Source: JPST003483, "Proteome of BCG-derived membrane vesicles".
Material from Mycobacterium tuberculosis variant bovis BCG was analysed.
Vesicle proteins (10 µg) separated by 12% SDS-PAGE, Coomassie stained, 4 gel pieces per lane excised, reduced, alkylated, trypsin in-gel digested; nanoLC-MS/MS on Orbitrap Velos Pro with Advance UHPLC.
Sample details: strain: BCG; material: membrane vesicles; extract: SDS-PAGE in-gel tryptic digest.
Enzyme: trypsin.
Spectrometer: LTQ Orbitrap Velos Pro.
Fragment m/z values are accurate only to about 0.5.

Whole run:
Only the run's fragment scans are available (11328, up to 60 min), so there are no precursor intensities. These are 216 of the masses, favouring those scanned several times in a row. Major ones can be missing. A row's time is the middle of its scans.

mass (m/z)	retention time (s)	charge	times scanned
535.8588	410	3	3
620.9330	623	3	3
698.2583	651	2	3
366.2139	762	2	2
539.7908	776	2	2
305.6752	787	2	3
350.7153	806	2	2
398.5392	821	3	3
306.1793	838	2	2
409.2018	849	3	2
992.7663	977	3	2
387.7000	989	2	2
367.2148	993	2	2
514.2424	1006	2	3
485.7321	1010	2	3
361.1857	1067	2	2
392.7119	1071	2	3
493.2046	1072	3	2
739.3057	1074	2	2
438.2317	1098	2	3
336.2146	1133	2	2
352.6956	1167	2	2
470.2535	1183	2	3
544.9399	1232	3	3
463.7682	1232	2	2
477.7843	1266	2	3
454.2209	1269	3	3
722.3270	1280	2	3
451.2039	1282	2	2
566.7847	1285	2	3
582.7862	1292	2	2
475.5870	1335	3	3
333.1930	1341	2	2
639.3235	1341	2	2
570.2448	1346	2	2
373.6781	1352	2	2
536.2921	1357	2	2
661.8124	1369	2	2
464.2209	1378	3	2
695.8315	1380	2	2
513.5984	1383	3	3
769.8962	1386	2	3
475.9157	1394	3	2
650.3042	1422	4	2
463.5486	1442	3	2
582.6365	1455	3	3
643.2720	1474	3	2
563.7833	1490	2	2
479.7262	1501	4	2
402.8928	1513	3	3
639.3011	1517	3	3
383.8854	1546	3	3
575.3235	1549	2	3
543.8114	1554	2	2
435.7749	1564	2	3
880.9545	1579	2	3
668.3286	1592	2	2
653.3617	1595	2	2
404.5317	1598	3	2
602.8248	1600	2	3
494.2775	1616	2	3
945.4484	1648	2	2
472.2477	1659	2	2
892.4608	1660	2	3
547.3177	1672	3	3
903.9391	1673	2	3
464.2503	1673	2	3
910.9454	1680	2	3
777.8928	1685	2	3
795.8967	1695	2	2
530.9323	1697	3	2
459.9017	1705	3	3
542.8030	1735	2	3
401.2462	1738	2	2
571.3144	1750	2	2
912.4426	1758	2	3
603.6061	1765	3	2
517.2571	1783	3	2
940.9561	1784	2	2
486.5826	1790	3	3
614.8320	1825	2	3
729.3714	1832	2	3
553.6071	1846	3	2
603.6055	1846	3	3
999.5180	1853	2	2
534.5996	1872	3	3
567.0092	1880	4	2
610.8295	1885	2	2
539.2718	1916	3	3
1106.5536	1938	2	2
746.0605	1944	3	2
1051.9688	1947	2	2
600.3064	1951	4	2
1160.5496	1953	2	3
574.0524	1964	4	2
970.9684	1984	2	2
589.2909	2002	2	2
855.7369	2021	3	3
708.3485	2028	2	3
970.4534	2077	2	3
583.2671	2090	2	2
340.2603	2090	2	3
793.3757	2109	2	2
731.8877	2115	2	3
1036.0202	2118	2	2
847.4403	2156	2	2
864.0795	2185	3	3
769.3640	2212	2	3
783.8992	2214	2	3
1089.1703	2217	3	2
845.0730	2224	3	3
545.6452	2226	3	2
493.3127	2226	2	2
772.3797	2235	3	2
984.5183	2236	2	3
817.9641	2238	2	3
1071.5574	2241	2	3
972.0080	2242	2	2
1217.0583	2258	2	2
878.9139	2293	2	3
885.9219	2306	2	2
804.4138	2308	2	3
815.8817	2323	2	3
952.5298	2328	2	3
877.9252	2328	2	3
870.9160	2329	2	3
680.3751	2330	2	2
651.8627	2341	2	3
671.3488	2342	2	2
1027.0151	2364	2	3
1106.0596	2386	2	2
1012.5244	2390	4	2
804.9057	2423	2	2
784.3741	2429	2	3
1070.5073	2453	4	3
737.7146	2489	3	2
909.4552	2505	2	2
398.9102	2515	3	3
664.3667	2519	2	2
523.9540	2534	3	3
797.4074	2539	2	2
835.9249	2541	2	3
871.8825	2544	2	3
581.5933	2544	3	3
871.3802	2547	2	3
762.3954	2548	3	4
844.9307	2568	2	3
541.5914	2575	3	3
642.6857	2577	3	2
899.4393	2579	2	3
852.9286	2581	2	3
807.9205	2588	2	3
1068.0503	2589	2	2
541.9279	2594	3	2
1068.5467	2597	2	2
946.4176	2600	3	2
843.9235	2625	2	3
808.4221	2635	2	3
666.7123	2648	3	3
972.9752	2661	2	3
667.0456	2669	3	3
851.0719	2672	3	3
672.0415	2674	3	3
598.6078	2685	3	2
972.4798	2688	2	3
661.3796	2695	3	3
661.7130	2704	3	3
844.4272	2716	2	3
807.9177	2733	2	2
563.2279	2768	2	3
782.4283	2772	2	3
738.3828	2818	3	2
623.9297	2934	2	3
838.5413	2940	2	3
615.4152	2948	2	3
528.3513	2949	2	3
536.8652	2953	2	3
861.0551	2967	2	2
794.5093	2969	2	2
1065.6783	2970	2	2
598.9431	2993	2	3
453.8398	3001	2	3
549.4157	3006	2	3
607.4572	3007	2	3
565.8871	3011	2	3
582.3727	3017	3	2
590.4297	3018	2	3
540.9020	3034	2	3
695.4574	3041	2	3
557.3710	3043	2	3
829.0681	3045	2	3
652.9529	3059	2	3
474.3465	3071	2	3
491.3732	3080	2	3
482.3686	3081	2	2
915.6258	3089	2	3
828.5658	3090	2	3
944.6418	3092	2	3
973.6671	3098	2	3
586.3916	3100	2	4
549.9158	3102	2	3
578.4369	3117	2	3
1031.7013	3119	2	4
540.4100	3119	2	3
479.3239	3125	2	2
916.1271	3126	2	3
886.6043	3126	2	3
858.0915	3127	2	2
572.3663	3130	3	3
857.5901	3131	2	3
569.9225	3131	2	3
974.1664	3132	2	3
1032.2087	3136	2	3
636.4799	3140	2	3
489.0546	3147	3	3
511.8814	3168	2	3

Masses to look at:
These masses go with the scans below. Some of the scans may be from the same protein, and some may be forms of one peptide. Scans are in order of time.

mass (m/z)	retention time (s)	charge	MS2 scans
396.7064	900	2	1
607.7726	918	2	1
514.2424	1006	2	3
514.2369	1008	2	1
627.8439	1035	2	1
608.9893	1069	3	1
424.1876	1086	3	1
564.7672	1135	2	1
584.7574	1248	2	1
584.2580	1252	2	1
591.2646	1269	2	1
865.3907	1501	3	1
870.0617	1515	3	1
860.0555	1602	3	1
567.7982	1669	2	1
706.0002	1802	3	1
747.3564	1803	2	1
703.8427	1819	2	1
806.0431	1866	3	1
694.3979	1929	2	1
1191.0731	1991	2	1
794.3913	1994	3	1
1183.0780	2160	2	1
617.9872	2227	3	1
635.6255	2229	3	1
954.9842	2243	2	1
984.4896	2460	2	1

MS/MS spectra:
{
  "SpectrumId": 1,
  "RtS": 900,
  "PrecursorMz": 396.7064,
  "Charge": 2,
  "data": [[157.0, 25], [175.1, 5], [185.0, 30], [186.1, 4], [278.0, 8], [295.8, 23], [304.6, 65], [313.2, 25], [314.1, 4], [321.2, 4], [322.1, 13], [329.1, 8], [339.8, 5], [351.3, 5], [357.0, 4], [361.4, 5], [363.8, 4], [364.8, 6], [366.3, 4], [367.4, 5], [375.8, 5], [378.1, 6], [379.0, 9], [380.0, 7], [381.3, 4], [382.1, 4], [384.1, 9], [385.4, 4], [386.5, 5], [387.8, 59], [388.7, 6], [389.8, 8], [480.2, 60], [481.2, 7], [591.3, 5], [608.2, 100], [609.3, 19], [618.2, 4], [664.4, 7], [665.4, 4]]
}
Fragment assignments: 157.0 [y1-18 or a2], 175.1 [y1], 185.0 [b2], 295.8 [y5-18^2+], 304.6 [y5^2+], 313.2 [b3], 322.1 [y2], 382.1 [b4-18], 387.8 [precursor-18^2+], 480.2 [y4], 481.2 [y4 isotope], 591.3 [y5-17], 608.2 [y5], 609.3 [y5 isotope], 618.2 [b6]
Rank 1: AIQSAM[Oxidation]R, probability 98%
From: Small ribosomal subunit protein uS3 (rpsC, P9WH37)

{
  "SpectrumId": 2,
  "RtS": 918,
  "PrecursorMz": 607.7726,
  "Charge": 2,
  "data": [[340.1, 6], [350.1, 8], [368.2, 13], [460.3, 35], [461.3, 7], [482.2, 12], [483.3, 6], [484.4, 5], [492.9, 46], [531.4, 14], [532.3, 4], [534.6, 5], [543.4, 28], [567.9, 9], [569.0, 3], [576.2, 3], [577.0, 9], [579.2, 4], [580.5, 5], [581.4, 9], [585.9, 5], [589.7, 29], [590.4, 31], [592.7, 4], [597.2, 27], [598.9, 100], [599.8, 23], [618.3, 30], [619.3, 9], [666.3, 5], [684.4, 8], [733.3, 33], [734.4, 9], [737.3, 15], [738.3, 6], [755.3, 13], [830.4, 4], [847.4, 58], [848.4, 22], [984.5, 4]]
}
Fragment assignments: 340.1 [a3], 350.1 [b3-18], 368.2 [b3], 460.3 [y4], 461.3 [y4 isotope], 482.2 [b4], 492.9 [y9^2+], 531.4 [y5], 532.3 [y5 isotope], 543.4 [y10^2+], 579.2 [b5-18], 597.2 [b5], 598.9 [precursor-18^2+], 618.3 [y6], 619.3 [y6 isotope], 666.3 [b6-18], 684.4 [b6], 733.3 [y7], 734.4 [y7 isotope], 737.3 [b7-18], 755.3 [b7], 830.4 [y8-17], 847.4 [y8], 848.4 [y8 isotope], 984.5 [y9]
Rank 1: [Acetyl]-STHNDSAPTSR, probability 99%
From: TVP38/TMEM64 family membrane protein Rv0625c (Rv0625c, P9WFS5)

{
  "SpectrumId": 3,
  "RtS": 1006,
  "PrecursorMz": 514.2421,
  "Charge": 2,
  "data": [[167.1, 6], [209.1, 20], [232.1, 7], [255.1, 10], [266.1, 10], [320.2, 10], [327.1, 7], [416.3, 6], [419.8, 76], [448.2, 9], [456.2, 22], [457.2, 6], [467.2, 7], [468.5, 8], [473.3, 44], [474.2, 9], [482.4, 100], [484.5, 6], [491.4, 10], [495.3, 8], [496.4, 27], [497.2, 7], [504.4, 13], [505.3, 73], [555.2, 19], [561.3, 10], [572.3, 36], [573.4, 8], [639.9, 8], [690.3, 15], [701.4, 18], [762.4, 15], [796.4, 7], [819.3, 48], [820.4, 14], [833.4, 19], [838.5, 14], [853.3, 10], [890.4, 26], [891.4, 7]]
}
Fragment assignments: 209.1 [y4^2+], 327.1 [b2], 416.3 [y4], 419.8 [y8^2+], 456.2 [b3], 457.2 [b3 isotope], 473.3 [y5], 474.2 [y5 isotope], 505.3 [precursor-18^2+], 555.2 [b4], 572.3 [y6], 573.4 [y6 isotope], 701.4 [y7], 838.5 [y8], 853.3 [b8]
Rank 1: [Acetyl]-M[Oxidation]HEVGGPSR, probability 90%
From: Transmembrane protein (CAB90_03697, A0A2I7WC58)

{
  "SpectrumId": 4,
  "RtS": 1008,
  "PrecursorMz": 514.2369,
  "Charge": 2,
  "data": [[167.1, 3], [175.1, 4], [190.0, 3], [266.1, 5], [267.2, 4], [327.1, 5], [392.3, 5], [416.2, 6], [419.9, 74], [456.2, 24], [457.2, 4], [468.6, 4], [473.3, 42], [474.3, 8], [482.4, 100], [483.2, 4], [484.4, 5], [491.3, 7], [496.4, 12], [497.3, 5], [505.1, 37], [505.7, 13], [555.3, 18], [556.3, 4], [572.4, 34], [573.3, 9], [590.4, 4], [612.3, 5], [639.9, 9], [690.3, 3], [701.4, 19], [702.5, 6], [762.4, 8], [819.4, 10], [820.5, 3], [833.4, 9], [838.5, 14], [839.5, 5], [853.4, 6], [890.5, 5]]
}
The same precursor as scan 3 and at about the same time. Recurring here: scan 3's b4, b8, y4, y5, y6, y7, y8 and y8^2+.
Fragment assignments: 175.1 [y1], 190.0 [b1], 327.1 [b2], 416.2 [y4], 419.9 [y8^2+], 456.2 [b3], 457.2 [b3 isotope], 473.3 [y5], 474.3 [y5 isotope], 505.1 [precursor-18^2+], 555.3 [b4], 556.3 [b4 isotope], 572.4 [y6], 573.3 [y6 isotope], 612.3 [b5], 701.4 [y7], 702.5 [y7 isotope], 838.5 [y8], 839.5 [y8 isotope], 853.4 [b8]
Rank 1: [Acetyl]-M[Oxidation]HEVGGPSR, probability 99%
From: Transmembrane protein (CAB90_03697, A0A2I7WC58)

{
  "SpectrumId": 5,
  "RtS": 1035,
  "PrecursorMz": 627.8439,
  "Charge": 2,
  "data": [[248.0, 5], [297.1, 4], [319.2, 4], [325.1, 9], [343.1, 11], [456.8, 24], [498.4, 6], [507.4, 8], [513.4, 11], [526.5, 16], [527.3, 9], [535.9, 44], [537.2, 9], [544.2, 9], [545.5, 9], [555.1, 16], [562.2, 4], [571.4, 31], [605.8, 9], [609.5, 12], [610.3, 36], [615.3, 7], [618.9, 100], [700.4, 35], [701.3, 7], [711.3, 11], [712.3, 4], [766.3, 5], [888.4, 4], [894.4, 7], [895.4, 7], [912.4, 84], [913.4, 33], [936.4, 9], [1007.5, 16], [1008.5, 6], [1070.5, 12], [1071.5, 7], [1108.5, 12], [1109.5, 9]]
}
Fragment assignments: 248.0 [y2], 319.2 [y3], 325.1 [b4-18], 343.1 [b4], 456.8 [y8^2+], 498.4 [y9-18^2+], 507.4 [y9^2+], 535.9 [y10^2+], 544.2 [y5], 562.2 [y11-18^2+], 571.4 [y11^2+], 618.9 [precursor-18^2+], 700.4 [y6], 701.3 [y6 isotope], 711.3 [b7], 712.3 [b7 isotope], 894.4 [y8-18], 912.4 [y8], 913.4 [y8 isotope], 936.4 [b9], 1007.5 [b10], 1008.5 [b10 isotope], 1070.5 [y10], 1071.5 [y10 isotope], 1108.5 [b11], 1109.5 [b11 isotope]
Rank 1: LAGTPDRPQATK, probability 99%
From: Lipoprotein LppU (lppU, A0A2I7WAM2)

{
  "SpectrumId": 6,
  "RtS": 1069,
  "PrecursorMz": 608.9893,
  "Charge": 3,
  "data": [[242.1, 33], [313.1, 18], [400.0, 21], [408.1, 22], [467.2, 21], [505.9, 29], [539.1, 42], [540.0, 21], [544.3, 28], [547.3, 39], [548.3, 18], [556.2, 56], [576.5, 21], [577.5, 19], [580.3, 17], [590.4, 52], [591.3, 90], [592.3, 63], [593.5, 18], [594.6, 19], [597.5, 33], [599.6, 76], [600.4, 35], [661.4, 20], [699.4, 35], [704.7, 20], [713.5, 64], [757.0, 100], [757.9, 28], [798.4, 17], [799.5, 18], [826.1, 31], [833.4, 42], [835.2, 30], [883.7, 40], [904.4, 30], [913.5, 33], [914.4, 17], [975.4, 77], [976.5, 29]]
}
Fragment assignments: 313.1 [b2], 400.0 [y4 or y9-18^2+], 505.9 [y11^2+], 661.4 [b6], 713.5 [b15^2+], 757.0 [y17^2+], 798.4 [b8-17 or y9-18], 799.5 [y9-17], 826.1 [b18^2+], 835.2 [y18^2+], 913.5 [y10], 914.4 [y10 isotope]
Rank 1: RRPPGPPGPPGSSGQPAGR, probability 90%
From: Penicillin-binding protein 1A (ponA1, P71707)

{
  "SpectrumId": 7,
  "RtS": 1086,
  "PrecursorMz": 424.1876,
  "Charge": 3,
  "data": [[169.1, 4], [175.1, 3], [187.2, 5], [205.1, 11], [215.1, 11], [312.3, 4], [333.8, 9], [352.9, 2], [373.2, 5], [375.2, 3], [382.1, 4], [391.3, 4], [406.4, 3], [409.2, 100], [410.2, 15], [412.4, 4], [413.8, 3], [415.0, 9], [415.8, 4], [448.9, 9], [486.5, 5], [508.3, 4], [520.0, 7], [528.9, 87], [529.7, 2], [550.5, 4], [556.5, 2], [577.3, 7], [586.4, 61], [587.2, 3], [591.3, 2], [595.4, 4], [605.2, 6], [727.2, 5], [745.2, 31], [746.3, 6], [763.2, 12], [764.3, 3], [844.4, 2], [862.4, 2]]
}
Fragment assignments: 175.1 [y1], 187.2 [a2], 205.1 [y3^2+], 215.1 [b2], 312.3 [y2], 333.8 [y6^2+], 375.2 [b3], 409.2 [y3], 410.2 [y3 isotope], 448.9 [y8^2+], 508.3 [y4], 528.9 [y9^2+], 586.4 [y10^2+], 595.4 [y5], 605.2 [b5], 745.2 [b7-18], 746.3 [b7-18 isotope], 763.2 [b7], 764.3 [b7 isotope], 844.4 [b8-18], 862.4 [b8]
Rank 1: VDC[Carbamidomethyl]DDASVPHR, probability 99%
From: Lipoprotein LppU (lppU, A0A2I7WAM2)

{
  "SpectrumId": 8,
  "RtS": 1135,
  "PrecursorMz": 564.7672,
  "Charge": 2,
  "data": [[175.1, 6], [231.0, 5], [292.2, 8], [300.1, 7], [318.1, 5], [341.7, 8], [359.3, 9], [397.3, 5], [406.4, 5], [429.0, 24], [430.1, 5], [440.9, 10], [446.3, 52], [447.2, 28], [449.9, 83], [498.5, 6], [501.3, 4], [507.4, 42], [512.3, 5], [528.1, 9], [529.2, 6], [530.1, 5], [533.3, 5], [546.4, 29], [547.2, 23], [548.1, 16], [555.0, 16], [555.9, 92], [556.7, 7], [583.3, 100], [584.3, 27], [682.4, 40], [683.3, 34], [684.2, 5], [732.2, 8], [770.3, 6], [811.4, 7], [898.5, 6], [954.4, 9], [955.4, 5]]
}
Fragment assignments: 175.1 [y1], 231.0 [b2], 292.2 [y5^2+], 300.1 [b3-18], 318.1 [b3], 341.7 [y6^2+], 359.3 [y3], 397.3 [y7-18^2+], 406.4 [y7^2+], 429.0 [b4-18], 440.9 [y8-18^2+], 446.3 [y4], 447.2 [b4], 449.9 [y8^2+], 507.4 [y9^2+], 528.1 [b5-18], 546.4 [b5], 555.9 [precursor-18^2+], 583.3 [y5], 584.3 [y5 isotope], 682.4 [y6], 770.3 [b7], 811.4 [y7], 898.5 [y8], 954.4 [b9], 955.4 [b9 isotope]
Rank 1: DDSEVHSAIR, probability 99%
From: Transmembrane protein (CAB90_03697, A0A2I7WC58)

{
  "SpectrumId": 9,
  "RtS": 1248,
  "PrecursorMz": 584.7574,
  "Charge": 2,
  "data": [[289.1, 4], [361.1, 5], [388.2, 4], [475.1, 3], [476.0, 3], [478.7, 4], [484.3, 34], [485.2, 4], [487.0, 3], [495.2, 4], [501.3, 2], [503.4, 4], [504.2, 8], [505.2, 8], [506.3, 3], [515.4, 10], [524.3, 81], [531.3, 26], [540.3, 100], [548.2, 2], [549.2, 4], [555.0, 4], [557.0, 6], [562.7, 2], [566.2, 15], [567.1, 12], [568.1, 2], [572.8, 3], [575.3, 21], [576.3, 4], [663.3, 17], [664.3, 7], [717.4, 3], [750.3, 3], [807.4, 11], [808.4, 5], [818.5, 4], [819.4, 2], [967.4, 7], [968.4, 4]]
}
Fragment assignments: 361.1 [b3], 484.3 [y9^2+], 495.2 [y4], 505.2 [b5], 506.3 [b5 isotope], 548.2 [y5-18], 566.2 [y5], 575.3 [precursor-18^2+], 663.3 [y6], 664.3 [y6 isotope], 750.3 [y7], 807.4 [y8], 808.4 [y8 isotope], 967.4 [y9], 968.4 [y9 isotope]
Rank 1: AEC[Carbamidomethyl]GSPASNFK as its M+1 isotope, probability 99%
From: Lipoprotein LppU (lppU, A0A2I7WAM2)

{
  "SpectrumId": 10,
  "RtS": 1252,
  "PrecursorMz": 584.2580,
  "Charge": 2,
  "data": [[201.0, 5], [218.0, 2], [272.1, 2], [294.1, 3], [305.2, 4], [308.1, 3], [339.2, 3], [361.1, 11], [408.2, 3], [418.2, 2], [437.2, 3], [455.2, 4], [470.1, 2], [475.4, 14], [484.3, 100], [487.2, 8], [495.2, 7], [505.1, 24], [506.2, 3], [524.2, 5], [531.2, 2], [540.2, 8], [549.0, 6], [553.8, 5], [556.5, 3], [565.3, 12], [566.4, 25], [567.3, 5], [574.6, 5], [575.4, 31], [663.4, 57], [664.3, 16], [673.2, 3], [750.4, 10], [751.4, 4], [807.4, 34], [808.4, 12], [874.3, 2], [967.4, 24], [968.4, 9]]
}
Fragment assignments: 201.0 [b2], 294.1 [y2], 361.1 [b3], 408.2 [y3], 418.2 [b4], 475.4 [y9-18^2+], 484.3 [y9^2+], 487.2 [b5-18], 495.2 [y4], 505.1 [b5], 506.2 [b5 isotope], 566.4 [y5], 567.3 [y5 isotope], 575.4 [precursor-18^2+], 663.4 [y6], 664.3 [y6 isotope], 673.2 [b7], 750.4 [y7], 751.4 [y7 isotope], 807.4 [y8], 808.4 [y8 isotope], 874.3 [b9], 967.4 [y9], 968.4 [y9 isotope]
Rank 1: AEC[Carbamidomethyl]GSPASNFK, probability 99%
From: Lipoprotein LppU (lppU, A0A2I7WAM2)

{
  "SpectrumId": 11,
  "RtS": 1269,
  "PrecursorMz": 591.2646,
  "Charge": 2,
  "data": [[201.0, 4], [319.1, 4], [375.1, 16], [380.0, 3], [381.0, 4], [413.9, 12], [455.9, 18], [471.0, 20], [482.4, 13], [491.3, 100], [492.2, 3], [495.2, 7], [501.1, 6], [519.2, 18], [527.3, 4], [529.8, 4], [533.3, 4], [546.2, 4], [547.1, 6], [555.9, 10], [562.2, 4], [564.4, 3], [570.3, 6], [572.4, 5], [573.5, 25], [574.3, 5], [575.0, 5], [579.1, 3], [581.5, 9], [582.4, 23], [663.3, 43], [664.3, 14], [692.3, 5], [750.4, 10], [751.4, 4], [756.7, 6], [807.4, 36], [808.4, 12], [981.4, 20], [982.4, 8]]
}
Compared with scan 10, the neutral mass is about 14.01 Da heavier. The peaks in common include that scan's b2, y4, y6, y7 and y8. Shifted by that mass, divided by the ion's charge: that scan's b3 to 375.1, b5 to 519.2, y9 to 981.4, y9^2+ to 491.3.
Fragment assignments: 201.0 [b2], 375.1 [b3], 482.4 [y9-18^2+], 491.3 [y9^2+], 495.2 [y4], 501.1 [b5-18], 519.2 [b5], 555.9 [y10^2+], 582.4 [precursor-18^2+], 663.3 [y6], 664.3 [y6 isotope], 750.4 [y7], 751.4 [y7 isotope], 807.4 [y8], 808.4 [y8 isotope], 981.4 [y9], 982.4 [y9 isotope]
Rank 1: AEC[Propionamide]GSPASNFK, probability 90%
From: Lipoprotein LppU (lppU, A0A2I7WAM2)

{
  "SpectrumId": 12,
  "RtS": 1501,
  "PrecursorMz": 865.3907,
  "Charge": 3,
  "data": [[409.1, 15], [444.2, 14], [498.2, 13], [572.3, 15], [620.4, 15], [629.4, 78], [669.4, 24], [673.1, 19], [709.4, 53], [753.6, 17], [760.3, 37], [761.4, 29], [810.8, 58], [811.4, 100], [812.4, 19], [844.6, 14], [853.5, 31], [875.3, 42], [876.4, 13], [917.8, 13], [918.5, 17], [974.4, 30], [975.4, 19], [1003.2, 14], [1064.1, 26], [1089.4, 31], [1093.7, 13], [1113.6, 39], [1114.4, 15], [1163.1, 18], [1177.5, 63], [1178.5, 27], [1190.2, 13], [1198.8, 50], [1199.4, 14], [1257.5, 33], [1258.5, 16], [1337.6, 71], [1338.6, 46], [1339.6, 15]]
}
Fragment assignments: 409.1 [y3], 572.3 [y4], 620.4 [y11-18^2+], 629.4 [y11^2+], 669.4 [b12^2+], 673.1 [y5], 709.4 [y12^2+], 753.6 [b14^2+], 760.3 [y6], 810.8 [b15^2+], 875.3 [y7], 876.4 [y7 isotope], 917.8 [b17^2+], 974.4 [y8], 975.4 [y8 isotope], 1064.1 [y18^2+], 1089.4 [y9], 1093.7 [b20^2+], 1113.6 [y19^2+], 1163.1 [y20^2+], 1177.5 [b11], 1178.5 [b11 isotope], 1198.8 [y21^2+], 1257.5 [y11], 1258.5 [y11 isotope], 1337.6 [b12], 1338.6 [b12 isotope]
Rank 1: VVAVVQEDHAEC[Carbamidomethyl]PADVDSTYSM[Oxidation]R, probability 99%
From: Lipoprotein LppU (lppU, A0A2I7WAM2)

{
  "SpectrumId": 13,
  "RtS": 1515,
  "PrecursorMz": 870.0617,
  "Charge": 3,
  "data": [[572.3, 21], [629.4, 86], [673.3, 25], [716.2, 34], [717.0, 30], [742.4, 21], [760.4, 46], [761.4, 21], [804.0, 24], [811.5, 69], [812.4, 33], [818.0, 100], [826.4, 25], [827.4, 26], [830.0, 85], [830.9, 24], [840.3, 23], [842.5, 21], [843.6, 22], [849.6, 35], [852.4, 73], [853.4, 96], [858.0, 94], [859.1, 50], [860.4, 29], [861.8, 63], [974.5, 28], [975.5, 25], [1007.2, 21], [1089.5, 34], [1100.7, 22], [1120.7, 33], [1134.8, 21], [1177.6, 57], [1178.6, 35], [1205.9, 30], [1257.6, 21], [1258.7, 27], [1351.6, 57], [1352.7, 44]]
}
Against scan 12, this peptide measures about 14.01 Da heavier. The peaks in common include that scan's b11, y4, y5, y8, y9, y11 and y11^2+. Shifted by that mass, divided by the ion's charge: scan 12's b12 to 1351.6, b15^2+ to 818.0, b20^2+ to 1100.7, y19^2+ to 1120.7, y21^2+ to 1205.9.
Fragment assignments: 572.3 [y4], 629.4 [y11^2+], 673.3 [y5], 760.4 [y6 or b14^2+], 818.0 [b15^2+], 840.3 [b8], 974.5 [y8], 1007.2 [y17^2+], 1089.5 [y9], 1100.7 [b20^2+], 1120.7 [y19^2+], 1177.6 [b11], 1178.6 [b11 isotope], 1205.9 [y21^2+], 1257.6 [y11], 1351.6 [b12], 1352.7 [b12 isotope]
Rank 1: VVAVVQEDHAEC[Propionamide]PADVDSTYSM[Oxidation]R, probability 75%; else anything else, probability 25%
From: Lipoprotein LppU (lppU, A0A2I7WAM2), if the peptide is right

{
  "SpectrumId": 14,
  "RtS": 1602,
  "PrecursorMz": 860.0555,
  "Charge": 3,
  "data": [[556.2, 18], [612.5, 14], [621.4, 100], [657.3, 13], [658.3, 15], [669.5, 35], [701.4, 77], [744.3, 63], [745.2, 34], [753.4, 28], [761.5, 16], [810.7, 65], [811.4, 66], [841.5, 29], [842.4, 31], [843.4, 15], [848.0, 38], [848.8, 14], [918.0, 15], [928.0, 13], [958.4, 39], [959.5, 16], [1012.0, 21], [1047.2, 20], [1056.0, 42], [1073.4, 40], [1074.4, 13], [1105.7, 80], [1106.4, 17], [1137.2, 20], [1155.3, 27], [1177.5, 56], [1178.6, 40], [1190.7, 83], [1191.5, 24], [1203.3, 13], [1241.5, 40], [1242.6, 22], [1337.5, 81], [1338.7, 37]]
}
Against scan 12, this peptide measures about 16.01 Da lighter. Recurring here: scan 12's b11, b12, b12^2+, b14^2+, b15^2+ and b17^2+. Shifted by that mass: scan 12's y4 to 556.2, y5 to 657.3, y6 to 744.3, y8 to 958.4, y9 to 1073.4.
Fragment assignments: 556.2 [y4], 621.4 [y11^2+], 657.3 [y5], 669.5 [b12^2+], 701.4 [y12^2+], 744.3 [y6], 745.2 [y6 isotope], 753.4 [b14^2+], 810.7 [b15^2+], 918.0 [b17^2+], 958.4 [y8], 959.5 [y8 isotope], 1012.0 [b19^2+], 1056.0 [y18^2+], 1073.4 [y9], 1074.4 [y9 isotope], 1105.7 [y19^2+], 1137.2 [b21^2+], 1155.3 [y20^2+], 1177.5 [b11], 1178.6 [b11 isotope], 1190.7 [y21^2+], 1241.5 [y11], 1242.6 [y11 isotope], 1337.5 [b12], 1338.7 [b12 isotope]
Rank 1: VVAVVQEDHAEC[Carbamidomethyl]PADVDSTYSMR, probability 99%
From: Lipoprotein LppU (lppU, A0A2I7WAM2)

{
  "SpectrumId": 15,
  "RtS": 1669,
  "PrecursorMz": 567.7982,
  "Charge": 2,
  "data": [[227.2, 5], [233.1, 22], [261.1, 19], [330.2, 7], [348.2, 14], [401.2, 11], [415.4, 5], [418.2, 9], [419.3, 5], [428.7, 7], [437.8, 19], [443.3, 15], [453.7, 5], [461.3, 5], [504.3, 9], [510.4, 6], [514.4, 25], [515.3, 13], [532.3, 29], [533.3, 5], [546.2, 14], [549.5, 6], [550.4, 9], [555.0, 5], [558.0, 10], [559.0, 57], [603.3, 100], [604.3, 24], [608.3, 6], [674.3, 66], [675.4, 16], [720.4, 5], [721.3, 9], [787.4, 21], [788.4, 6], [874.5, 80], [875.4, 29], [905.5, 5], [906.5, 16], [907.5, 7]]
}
Fragment assignments: 233.1 [a2], 261.1 [b2], 330.2 [b3-18], 348.2 [b3], 401.2 [y3-17], 418.2 [y3], 428.7 [y8-18^2+], 437.8 [y8^2+], 443.3 [b4-18], 461.3 [b4], 504.3 [a5], 514.4 [b5-18], 532.3 [b5], 533.3 [b5 isotope], 546.2 [y4], 559.0 [precursor-18^2+], 603.3 [y5], 604.3 [y5 isotope], 674.3 [y6], 675.4 [y6 isotope], 787.4 [y7], 788.4 [y7 isotope], 874.5 [y8], 875.4 [y8 isotope]
Rank 1: FLSLAGQQDR, probability 99%
From: Protein Rv0461 (Rv0461, I6X961)

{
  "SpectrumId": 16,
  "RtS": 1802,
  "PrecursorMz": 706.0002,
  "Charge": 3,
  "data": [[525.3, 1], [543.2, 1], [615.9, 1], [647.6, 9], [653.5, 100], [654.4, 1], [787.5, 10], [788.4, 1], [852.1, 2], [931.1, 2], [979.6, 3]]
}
Fragment assignments: 647.6 [y18-18^3+], 653.5 [y18^3+], 787.5 [y14^2+ or b8], 979.6 [y18^2+]
Rank 1: SAPGTEPFVPDFDTGAHSQR, probability 90%
From: Protein Rv0461 (Rv0461, I6X961)

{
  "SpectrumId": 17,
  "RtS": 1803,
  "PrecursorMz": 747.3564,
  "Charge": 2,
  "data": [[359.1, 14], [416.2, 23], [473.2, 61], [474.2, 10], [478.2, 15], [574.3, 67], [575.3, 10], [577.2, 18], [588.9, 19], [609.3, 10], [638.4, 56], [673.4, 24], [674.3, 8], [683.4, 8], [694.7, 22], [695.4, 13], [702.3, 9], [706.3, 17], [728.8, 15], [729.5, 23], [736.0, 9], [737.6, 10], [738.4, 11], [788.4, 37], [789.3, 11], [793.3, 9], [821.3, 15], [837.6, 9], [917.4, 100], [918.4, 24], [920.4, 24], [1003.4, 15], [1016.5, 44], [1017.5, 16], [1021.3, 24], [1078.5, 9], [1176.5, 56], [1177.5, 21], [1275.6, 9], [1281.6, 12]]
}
Fragment assignments: 359.1 [y3], 416.2 [y4], 473.2 [y5], 474.2 [y5 isotope], 478.2 [b4], 574.3 [y6], 575.3 [y6 isotope], 577.2 [b5], 588.9 [y11^2+], 638.4 [y12^2+], 673.4 [y7], 674.3 [y7 isotope], 706.3 [b6], 738.4 [precursor-18^2+], 788.4 [y8], 789.3 [y8 isotope], 793.3 [a7], 821.3 [b7], 917.4 [y9], 918.4 [y9 isotope], 920.4 [b8], 1003.4 [b9-18], 1016.5 [y10], 1017.5 [y10 isotope], 1078.5 [b10], 1176.5 [y11], 1177.5 [y11 isotope], 1275.6 [y12]
Rank 1: FAVC[Carbamidomethyl]VEDVTGGPRS, probability 99%
From: Lipoprotein LppU (lppU, A0A2I7WAM2)

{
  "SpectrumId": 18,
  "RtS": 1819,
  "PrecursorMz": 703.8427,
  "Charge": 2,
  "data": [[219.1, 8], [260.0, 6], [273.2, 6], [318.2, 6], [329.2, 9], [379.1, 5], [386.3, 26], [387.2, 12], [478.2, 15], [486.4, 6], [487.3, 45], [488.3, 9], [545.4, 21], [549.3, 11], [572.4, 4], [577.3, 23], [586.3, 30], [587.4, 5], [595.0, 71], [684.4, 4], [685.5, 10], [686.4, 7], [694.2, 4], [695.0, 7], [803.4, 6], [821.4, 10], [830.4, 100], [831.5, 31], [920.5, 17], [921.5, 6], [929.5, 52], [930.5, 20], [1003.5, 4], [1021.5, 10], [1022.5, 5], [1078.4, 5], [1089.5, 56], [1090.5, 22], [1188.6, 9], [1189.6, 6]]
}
Against scan 17, this peptide measures about 87.03 Da lighter. Recurring here: that scan's b4, b5, b7, b8 and b10. Moved by the same mass: that scan's y4 to 329.2 (y3 here), y5 to 386.3 (y4 here), y6 to 487.3 (y5 here), y7 to 586.3 (y6 here), y9 to 830.4 (y8 here).
Fragment assignments: 219.1 [b2], 318.2 [b3], 329.2 [y3], 386.3 [y4], 478.2 [b4], 487.3 [y5], 488.3 [y5 isotope], 545.4 [y10^2+], 549.3 [a5], 577.3 [b5], 586.3 [y6], 587.4 [y6 isotope], 595.0 [y11^2+], 684.4 [y7-17], 695.0 [precursor-18^2+], 803.4 [b7-18], 821.4 [b7], 830.4 [y8], 831.5 [y8 isotope], 920.5 [b8], 921.5 [b8 isotope], 929.5 [y9], 930.5 [y9 isotope], 1003.5 [b9-18], 1021.5 [b9], 1022.5 [b9 isotope], 1078.4 [b10], 1089.5 [y10], 1090.5 [y10 isotope], 1188.6 [y11], 1189.6 [y11 isotope]
Rank 1: FAVC[Carbamidomethyl]VEDVTGGPR, probability 99%
From: Lipoprotein LppU (lppU, A0A2I7WAM2)

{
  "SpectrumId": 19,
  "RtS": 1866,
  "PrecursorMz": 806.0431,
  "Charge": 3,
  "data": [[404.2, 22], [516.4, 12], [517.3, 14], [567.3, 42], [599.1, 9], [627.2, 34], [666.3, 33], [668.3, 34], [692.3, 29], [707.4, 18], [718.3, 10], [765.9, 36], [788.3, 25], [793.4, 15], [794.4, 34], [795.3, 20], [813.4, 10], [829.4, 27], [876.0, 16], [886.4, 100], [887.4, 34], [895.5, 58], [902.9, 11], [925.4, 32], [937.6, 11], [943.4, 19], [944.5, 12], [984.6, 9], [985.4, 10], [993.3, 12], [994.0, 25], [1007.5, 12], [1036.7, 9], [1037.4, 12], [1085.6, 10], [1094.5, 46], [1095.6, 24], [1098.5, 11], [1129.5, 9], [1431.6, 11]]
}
Fragment assignments: 404.2 [y3], 567.3 [y4], 627.2 [b6], 666.3 [y5], 707.4 [b14-18^2+], 765.9 [b15^2+], 793.4 [y14-18^2+], 794.4 [b16^2+], 813.4 [b8], 829.4 [y6], 876.0 [b17^2+], 886.4 [y7], 887.4 [y7 isotope], 895.5 [y16^2+], 925.4 [b18^2+], 984.6 [y18-18^2+], 985.4 [y8], 993.3 [y18^2+], 1037.4 [y19^2+], 1085.6 [y20-18^2+], 1094.5 [y20^2+], 1129.5 [y10], 1431.6 [b14]
Rank 1: DLDSPVSVDQC[Carbamidomethyl]ASGVGYVYTQR, probability 99%
From: Lipoprotein LppU (lppU, A0A2I7WAM2)

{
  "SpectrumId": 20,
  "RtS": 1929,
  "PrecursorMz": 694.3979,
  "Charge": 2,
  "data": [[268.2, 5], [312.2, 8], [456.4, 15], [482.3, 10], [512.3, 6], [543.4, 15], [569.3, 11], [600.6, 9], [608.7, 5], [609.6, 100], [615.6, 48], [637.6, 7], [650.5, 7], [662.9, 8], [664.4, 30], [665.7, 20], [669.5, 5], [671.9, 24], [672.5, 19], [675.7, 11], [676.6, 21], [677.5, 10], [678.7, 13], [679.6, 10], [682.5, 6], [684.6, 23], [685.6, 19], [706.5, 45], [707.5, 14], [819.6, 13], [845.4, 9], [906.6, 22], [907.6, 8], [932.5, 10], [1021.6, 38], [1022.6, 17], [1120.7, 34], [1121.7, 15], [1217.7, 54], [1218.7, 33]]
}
Fragment assignments: 268.2 [b2], 456.4 [y4], 482.3 [b4], 543.4 [y5], 569.3 [b5], 600.6 [y11-18^2+], 609.6 [y11^2+], 664.4 [b6-18], 682.5 [b6], 706.5 [y6], 707.5 [y6 isotope], 819.6 [y7], 845.4 [b7], 906.6 [y8], 907.6 [y8 isotope], 932.5 [b8], 1021.6 [y9], 1022.6 [y9 isotope], 1120.7 [y10], 1121.7 [y10 isotope], 1217.7 [y11], 1218.7 [y11 isotope]
Rank 1: [Carbamidomethyl]-IPVDSIYSPVLK, probability 80%; else anything else, probability 20%
From: DNA-directed RNA polymerase subunit alpha (rpoA, P9WGZ1), if the peptide is right

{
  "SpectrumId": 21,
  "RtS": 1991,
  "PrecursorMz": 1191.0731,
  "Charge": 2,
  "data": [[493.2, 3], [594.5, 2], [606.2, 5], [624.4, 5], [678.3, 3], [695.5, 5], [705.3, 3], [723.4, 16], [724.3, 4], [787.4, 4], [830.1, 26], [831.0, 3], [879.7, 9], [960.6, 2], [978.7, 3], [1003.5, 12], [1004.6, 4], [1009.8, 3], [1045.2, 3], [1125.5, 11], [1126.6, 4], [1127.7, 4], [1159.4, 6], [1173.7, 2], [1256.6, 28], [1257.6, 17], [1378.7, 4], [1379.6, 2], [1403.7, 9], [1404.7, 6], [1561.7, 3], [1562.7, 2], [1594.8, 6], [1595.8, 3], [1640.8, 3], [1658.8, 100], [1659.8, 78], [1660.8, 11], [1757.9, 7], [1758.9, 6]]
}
Fragment assignments: 493.2 [b4-18], 606.2 [b5-18], 624.4 [b5], 695.5 [a6], 705.3 [b6-18], 723.4 [b6], 724.3 [b6 isotope], 787.4 [y7], 830.1 [y16^2+], 879.7 [y17^2+], 960.6 [b9-18], 1003.5 [y9], 1004.6 [y9 isotope], 1045.2 [y20^2+], 1125.5 [b10], 1256.6 [y12], 1257.6 [y12 isotope], 1378.7 [b13], 1379.6 [b13 isotope], 1403.7 [y13], 1404.7 [y13 isotope], 1561.7 [y15], 1562.7 [y15 isotope], 1594.8 [b15], 1595.8 [b15 isotope], 1640.8 [y16-18], 1658.8 [y16], 1659.8 [y16 isotope], 1757.9 [y17], 1758.9 [y17 isotope]
Rank 1: EYAFLVPSAM[Oxidation]PGVSEGQVDNVR, probability 99%
From: UPF0603 protein Rv2345 (Rv2345, P9WFJ5)

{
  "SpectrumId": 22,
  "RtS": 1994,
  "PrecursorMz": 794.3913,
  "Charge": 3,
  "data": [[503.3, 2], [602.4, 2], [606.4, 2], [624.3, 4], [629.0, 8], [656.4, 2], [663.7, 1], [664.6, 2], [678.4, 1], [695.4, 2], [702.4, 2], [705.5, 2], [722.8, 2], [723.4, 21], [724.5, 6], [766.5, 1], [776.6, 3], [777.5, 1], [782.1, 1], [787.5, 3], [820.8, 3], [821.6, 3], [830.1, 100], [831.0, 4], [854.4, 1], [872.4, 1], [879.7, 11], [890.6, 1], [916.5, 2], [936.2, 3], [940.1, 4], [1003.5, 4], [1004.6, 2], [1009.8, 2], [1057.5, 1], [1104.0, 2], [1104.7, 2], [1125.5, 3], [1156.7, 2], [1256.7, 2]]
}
The same neutral mass as scan 21, in a different charge state and at about the same time. Recurring here: that scan's b5, b6, b10, y7, y9, y12, y16^2+ and y17^2+.
Fragment assignments: 503.3 [y4], 602.4 [y5], 606.4 [b5-18], 624.3 [b5], 629.0 [y12^2+], 702.4 [y13^2+], 723.4 [b6], 787.5 [y7], 830.1 [y16^2+], 879.7 [y17^2+], 936.2 [y18^2+], 940.1 [b18^2+], 1003.5 [y9], 1004.6 [y9 isotope], 1104.0 [b21^2+], 1125.5 [b10], 1256.7 [y12]
Rank 1: EYAFLVPSAM[Oxidation]PGVSEGQVDNVR, probability 99%
From: UPF0603 protein Rv2345 (Rv2345, P9WFJ5)

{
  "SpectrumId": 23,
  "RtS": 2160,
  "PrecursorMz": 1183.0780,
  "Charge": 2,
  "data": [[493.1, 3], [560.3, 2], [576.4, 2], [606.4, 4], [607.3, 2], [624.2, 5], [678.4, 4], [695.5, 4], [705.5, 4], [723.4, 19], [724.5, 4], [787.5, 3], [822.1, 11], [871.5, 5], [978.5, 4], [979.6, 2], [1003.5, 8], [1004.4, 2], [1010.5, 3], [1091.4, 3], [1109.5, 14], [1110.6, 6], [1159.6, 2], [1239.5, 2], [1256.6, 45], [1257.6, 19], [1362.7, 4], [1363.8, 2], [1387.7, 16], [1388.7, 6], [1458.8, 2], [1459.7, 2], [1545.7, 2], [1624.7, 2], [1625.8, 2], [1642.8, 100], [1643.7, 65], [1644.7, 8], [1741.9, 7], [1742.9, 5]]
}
Against scan 21, this peptide measures about 15.99 Da lighter. The peaks in common include scan 21's b5, b6, y7, y9 and y12. Shifted by that mass: that scan's b10 to 1109.5, b13 to 1362.7, y13 to 1387.7, y15 to 1545.7, y16 to 1642.8.
Fragment assignments: 493.1 [b4-18], 606.4 [b5-18], 607.3 [b5-18 isotope], 624.2 [b5], 695.5 [a6], 705.5 [b6-18], 723.4 [b6], 724.5 [b6 isotope], 787.5 [y7], 822.1 [y16^2+], 871.5 [y17^2+], 978.5 [b9], 979.6 [b9 isotope], 1003.5 [y9], 1004.4 [y9 isotope], 1109.5 [b10], 1110.6 [b10 isotope], 1159.6 [y11], 1239.5 [y12-17], 1256.6 [y12], 1257.6 [y12 isotope], 1362.7 [b13], 1363.8 [b13 isotope], 1387.7 [y13], 1388.7 [y13 isotope], 1458.8 [y14], 1459.7 [y14 isotope], 1545.7 [y15], 1624.7 [y16-18], 1625.8 [y16-17], 1642.8 [y16], 1643.7 [y16 isotope], 1741.9 [y17], 1742.9 [y17 isotope]
Rank 1: EYAFLVPSAMPGVSEGQVDNVR, probability 90%
From: UPF0603 protein Rv2345 (Rv2345, P9WFJ5)

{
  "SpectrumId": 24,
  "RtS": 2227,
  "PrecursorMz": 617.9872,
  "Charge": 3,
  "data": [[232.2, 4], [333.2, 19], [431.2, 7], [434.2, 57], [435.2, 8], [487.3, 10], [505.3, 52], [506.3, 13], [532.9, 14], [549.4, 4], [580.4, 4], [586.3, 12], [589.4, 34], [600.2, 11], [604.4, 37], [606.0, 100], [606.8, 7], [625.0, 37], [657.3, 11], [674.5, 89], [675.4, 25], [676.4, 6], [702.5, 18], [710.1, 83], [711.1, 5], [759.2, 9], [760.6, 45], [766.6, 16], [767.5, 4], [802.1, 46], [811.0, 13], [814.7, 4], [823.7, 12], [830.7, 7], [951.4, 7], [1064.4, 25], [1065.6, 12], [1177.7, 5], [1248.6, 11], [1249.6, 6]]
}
Fragment assignments: 232.2 [y2], 333.2 [y3], 431.2 [b4], 434.2 [y4], 435.2 [y4 isotope], 505.3 [y5], 506.3 [y5 isotope], 532.9 [b10^2+], 580.4 [b11-18^2+], 586.3 [y6-18], 589.4 [b11^2+], 604.4 [y6], 625.0 [b12^2+], 657.3 [y7-18], 674.5 [b13^2+], 675.4 [y7], 676.4 [y7 isotope], 702.5 [y14-18^2+], 710.1 [b14^2+], 760.6 [b15^2+], 802.1 [b16-18^2+], 811.0 [b16^2+], 823.7 [y16-18^2+], 951.4 [b9], 1064.4 [b10], 1065.6 [b10 isotope], 1177.7 [b11], 1248.6 [b12], 1249.6 [b12 isotope]
Rank 1: TSELGNYDALLAVATTGR, probability 99%
From: UPF0603 protein Rv2345 (Rv2345, P9WFJ5)

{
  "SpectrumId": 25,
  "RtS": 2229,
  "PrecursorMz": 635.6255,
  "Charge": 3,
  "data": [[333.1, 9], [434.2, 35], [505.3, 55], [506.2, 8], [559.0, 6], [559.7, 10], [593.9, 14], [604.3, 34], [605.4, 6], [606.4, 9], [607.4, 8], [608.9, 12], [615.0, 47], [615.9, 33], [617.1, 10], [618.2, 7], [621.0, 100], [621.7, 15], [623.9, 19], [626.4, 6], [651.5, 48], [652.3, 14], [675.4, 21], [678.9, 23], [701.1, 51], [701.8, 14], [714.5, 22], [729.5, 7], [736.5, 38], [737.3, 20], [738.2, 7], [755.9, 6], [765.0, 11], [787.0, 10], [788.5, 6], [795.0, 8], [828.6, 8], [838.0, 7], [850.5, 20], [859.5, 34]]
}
Relative to scan 24, this peptide measures about 52.91 Da heavier. The peaks in common include scan 24's y3, y4, y5, y6 and y7. Moved by the same mass, divided by the ion's charge: scan 24's b10^2+ to 559.7, b12^2+ to 651.5, b13^2+ to 701.1, b14^2+ to 736.5, b15^2+ to 787.0.
Fragment assignments: 333.1 [y3], 434.2 [y4], 505.3 [y5], 506.2 [y5 isotope], 559.7 [b10^2+], 604.3 [y6], 605.4 [y6 isotope], 651.5 [b12^2+], 675.4 [y7], 701.1 [b13^2+], 736.5 [b14^2+], 787.0 [b15^2+], 788.5 [y8]
Rank 1: TSELGNYDALLAVATTGR + an iron(III) ion in place of three protons (+52.911 Da) (site open), probability 90%
From: UPF0603 protein Rv2345 (Rv2345, P9WFJ5)

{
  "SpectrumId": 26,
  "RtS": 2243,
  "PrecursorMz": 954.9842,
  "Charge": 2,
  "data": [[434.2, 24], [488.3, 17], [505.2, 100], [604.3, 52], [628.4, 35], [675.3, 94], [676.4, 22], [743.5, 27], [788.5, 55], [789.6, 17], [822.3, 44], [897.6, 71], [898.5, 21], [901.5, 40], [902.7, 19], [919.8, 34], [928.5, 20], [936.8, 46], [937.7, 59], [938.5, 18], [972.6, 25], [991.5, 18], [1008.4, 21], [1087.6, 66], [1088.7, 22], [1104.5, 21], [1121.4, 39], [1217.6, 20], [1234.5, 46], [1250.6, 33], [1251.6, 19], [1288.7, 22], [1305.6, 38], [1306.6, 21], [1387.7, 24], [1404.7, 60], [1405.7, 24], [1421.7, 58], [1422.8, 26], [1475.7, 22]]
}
Compared with scan 24, this peptide measures about 57.01 Da heavier. The peaks in common include that scan's y4, y5, y6 and y7. Shifted by that mass: that scan's b9 to 1008.4, b10 to 1121.4, b11 to 1234.5, b12 to 1305.6.
Fragment assignments: 434.2 [y4], 488.3 [b4 or y5-17], 505.2 [y5], 604.3 [y6], 675.3 [y7], 676.4 [y7 isotope], 788.5 [y8], 789.6 [y8 isotope], 822.3 [b7], 901.5 [y9], 902.7 [y9 isotope], 972.6 [y10], 1008.4 [b9], 1087.6 [y11], 1088.7 [y11 isotope], 1104.5 [b10-17], 1121.4 [b10], 1217.6 [b11-17], 1234.5 [b11], 1250.6 [y12], 1251.6 [y12 isotope], 1288.7 [b12-17], 1305.6 [b12], 1306.6 [b12 isotope], 1387.7 [b13-17], 1404.7 [b13], 1405.7 [b13 isotope], 1421.7 [y14], 1422.8 [y14 isotope], 1475.7 [b14]
Rank 1: [Carbamidomethyl]-TSELGNYDALLAVATTGR, probability 60%; else TSE[Carbamidomethyl]LGNYDALLAVATTGR, probability 10%; else anything else, probability 30%
Same sequence; the site is what is uncertain.
From: UPF0603 protein Rv2345 (Rv2345, P9WFJ5), if the peptide is right

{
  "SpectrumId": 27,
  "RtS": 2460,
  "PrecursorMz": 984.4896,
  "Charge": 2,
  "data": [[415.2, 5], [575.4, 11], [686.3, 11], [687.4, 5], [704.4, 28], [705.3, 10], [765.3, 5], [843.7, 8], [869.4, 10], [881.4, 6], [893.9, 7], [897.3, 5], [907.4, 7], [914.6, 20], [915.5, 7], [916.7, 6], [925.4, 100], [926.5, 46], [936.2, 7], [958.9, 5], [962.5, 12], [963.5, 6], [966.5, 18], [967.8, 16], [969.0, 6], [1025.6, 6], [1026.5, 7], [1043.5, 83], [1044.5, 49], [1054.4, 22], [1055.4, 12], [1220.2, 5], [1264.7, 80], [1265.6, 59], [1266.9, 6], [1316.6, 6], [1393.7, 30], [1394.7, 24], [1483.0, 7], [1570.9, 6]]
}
Fragment assignments: 575.4 [b5], 686.3 [b6-18], 704.4 [b6], 705.3 [b6 isotope], 907.4 [y9-18], 914.6 [b8], 915.5 [b8 isotope], 925.4 [y9], 926.5 [y9 isotope], 1025.6 [b9-18], 1026.5 [b9-17], 1043.5 [b9], 1044.5 [b9 isotope], 1054.4 [y10], 1055.4 [y10 isotope], 1264.7 [y12], 1265.6 [y12 isotope], 1316.6 [a12], 1393.7 [y13], 1394.7 [y13 isotope]
Rank 1: SQFVIEPLEPGFGYTLGN, probability 60%; else anything else, probability 40%
From: DNA-directed RNA polymerase subunit alpha (rpoA, P9WGZ1), if the peptide is right

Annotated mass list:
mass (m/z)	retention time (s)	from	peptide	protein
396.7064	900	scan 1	AIQSAM[Oxidation]R	rpsC
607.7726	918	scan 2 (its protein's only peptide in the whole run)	[Acetyl]-STHNDSAPTSR	Rv0625c (rests on one peptide)
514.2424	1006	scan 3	[Acetyl]-M[Oxidation]HEVGGPSR	Transmembrane protein (A0A2I7WC58)
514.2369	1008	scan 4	[Acetyl]-M[Oxidation]HEVGGPSR	Transmembrane protein (A0A2I7WC58)
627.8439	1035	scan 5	LAGTPDRPQATK	lppU
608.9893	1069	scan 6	RRPPGPPGPPGSSGQPAGR	ponA1
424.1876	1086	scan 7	VDC[Carbamidomethyl]DDASVPHR	lppU
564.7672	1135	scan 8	DDSEVHSAIR	Transmembrane protein (A0A2I7WC58)
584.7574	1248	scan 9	AEC[Carbamidomethyl]GSPASNFK as its M+1 isotope	lppU
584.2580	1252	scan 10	AEC[Carbamidomethyl]GSPASNFK	lppU
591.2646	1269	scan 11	AEC[Propionamide]GSPASNFK	lppU
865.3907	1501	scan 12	VVAVVQEDHAEC[Carbamidomethyl]PADVDSTYSM[Oxidation]R	lppU
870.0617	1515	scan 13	VVAVVQEDHAEC[Propionamide]PADVDSTYSM[Oxidation]R (uncertain)	lppU, if the peptide is right
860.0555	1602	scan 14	VVAVVQEDHAEC[Carbamidomethyl]PADVDSTYSMR	lppU
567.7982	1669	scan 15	FLSLAGQQDR	Rv0461
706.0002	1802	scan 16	SAPGTEPFVPDFDTGAHSQR	Rv0461
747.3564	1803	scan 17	FAVC[Carbamidomethyl]VEDVTGGPRS	lppU
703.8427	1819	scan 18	FAVC[Carbamidomethyl]VEDVTGGPR	lppU
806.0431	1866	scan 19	DLDSPVSVDQC[Carbamidomethyl]ASGVGYVYTQR	lppU
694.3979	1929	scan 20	[Carbamidomethyl]-IPVDSIYSPVLK (uncertain)	rpoA, if the peptide is right
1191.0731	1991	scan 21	EYAFLVPSAM[Oxidation]PGVSEGQVDNVR	Rv2345
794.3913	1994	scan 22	EYAFLVPSAM[Oxidation]PGVSEGQVDNVR	Rv2345
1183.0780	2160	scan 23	EYAFLVPSAMPGVSEGQVDNVR	Rv2345
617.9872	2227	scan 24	TSELGNYDALLAVATTGR	Rv2345
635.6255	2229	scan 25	TSELGNYDALLAVATTGR + an iron(III) ion in place of three protons (+52.911 Da) (site open)	Rv2345
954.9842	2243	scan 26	[Carbamidomethyl]-TSELGNYDALLAVATTGR (uncertain)	Rv2345, if the peptide is right
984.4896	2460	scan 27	SQFVIEPLEPGFGYTLGN (uncertain)	rpoA, if the peptide is right

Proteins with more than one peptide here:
- Scans 3, 4 and 8: 2 peptides of Transmembrane protein (CAB90_03697, A0A2I7WC58). These scans cover residues 1-9 and 16-25 of its 125 residues.
- Scans 5, 7, 9, 10, 11, 12, 14, 17, 18 and 19: 7 peptides of Lipoprotein LppU (lppU, A0A2I7WAM2). These scans cover residues 36-81, 116-126, 135-156 and 158-171 of its 171 residues. Scan 13 may belong here too.
- Scans 15 and 16: 2 peptides of Protein Rv0461 (Rv0461, I6X961). These scans cover residues 19-48 of its 200 residues.
- Scans 21, 22, 23, 24 and 25: 2 peptides of UPF0603 protein Rv2345 (Rv2345, P9WFJ5). These scans cover residues 89-128 of its 660 residues. Scan 26 may belong here too.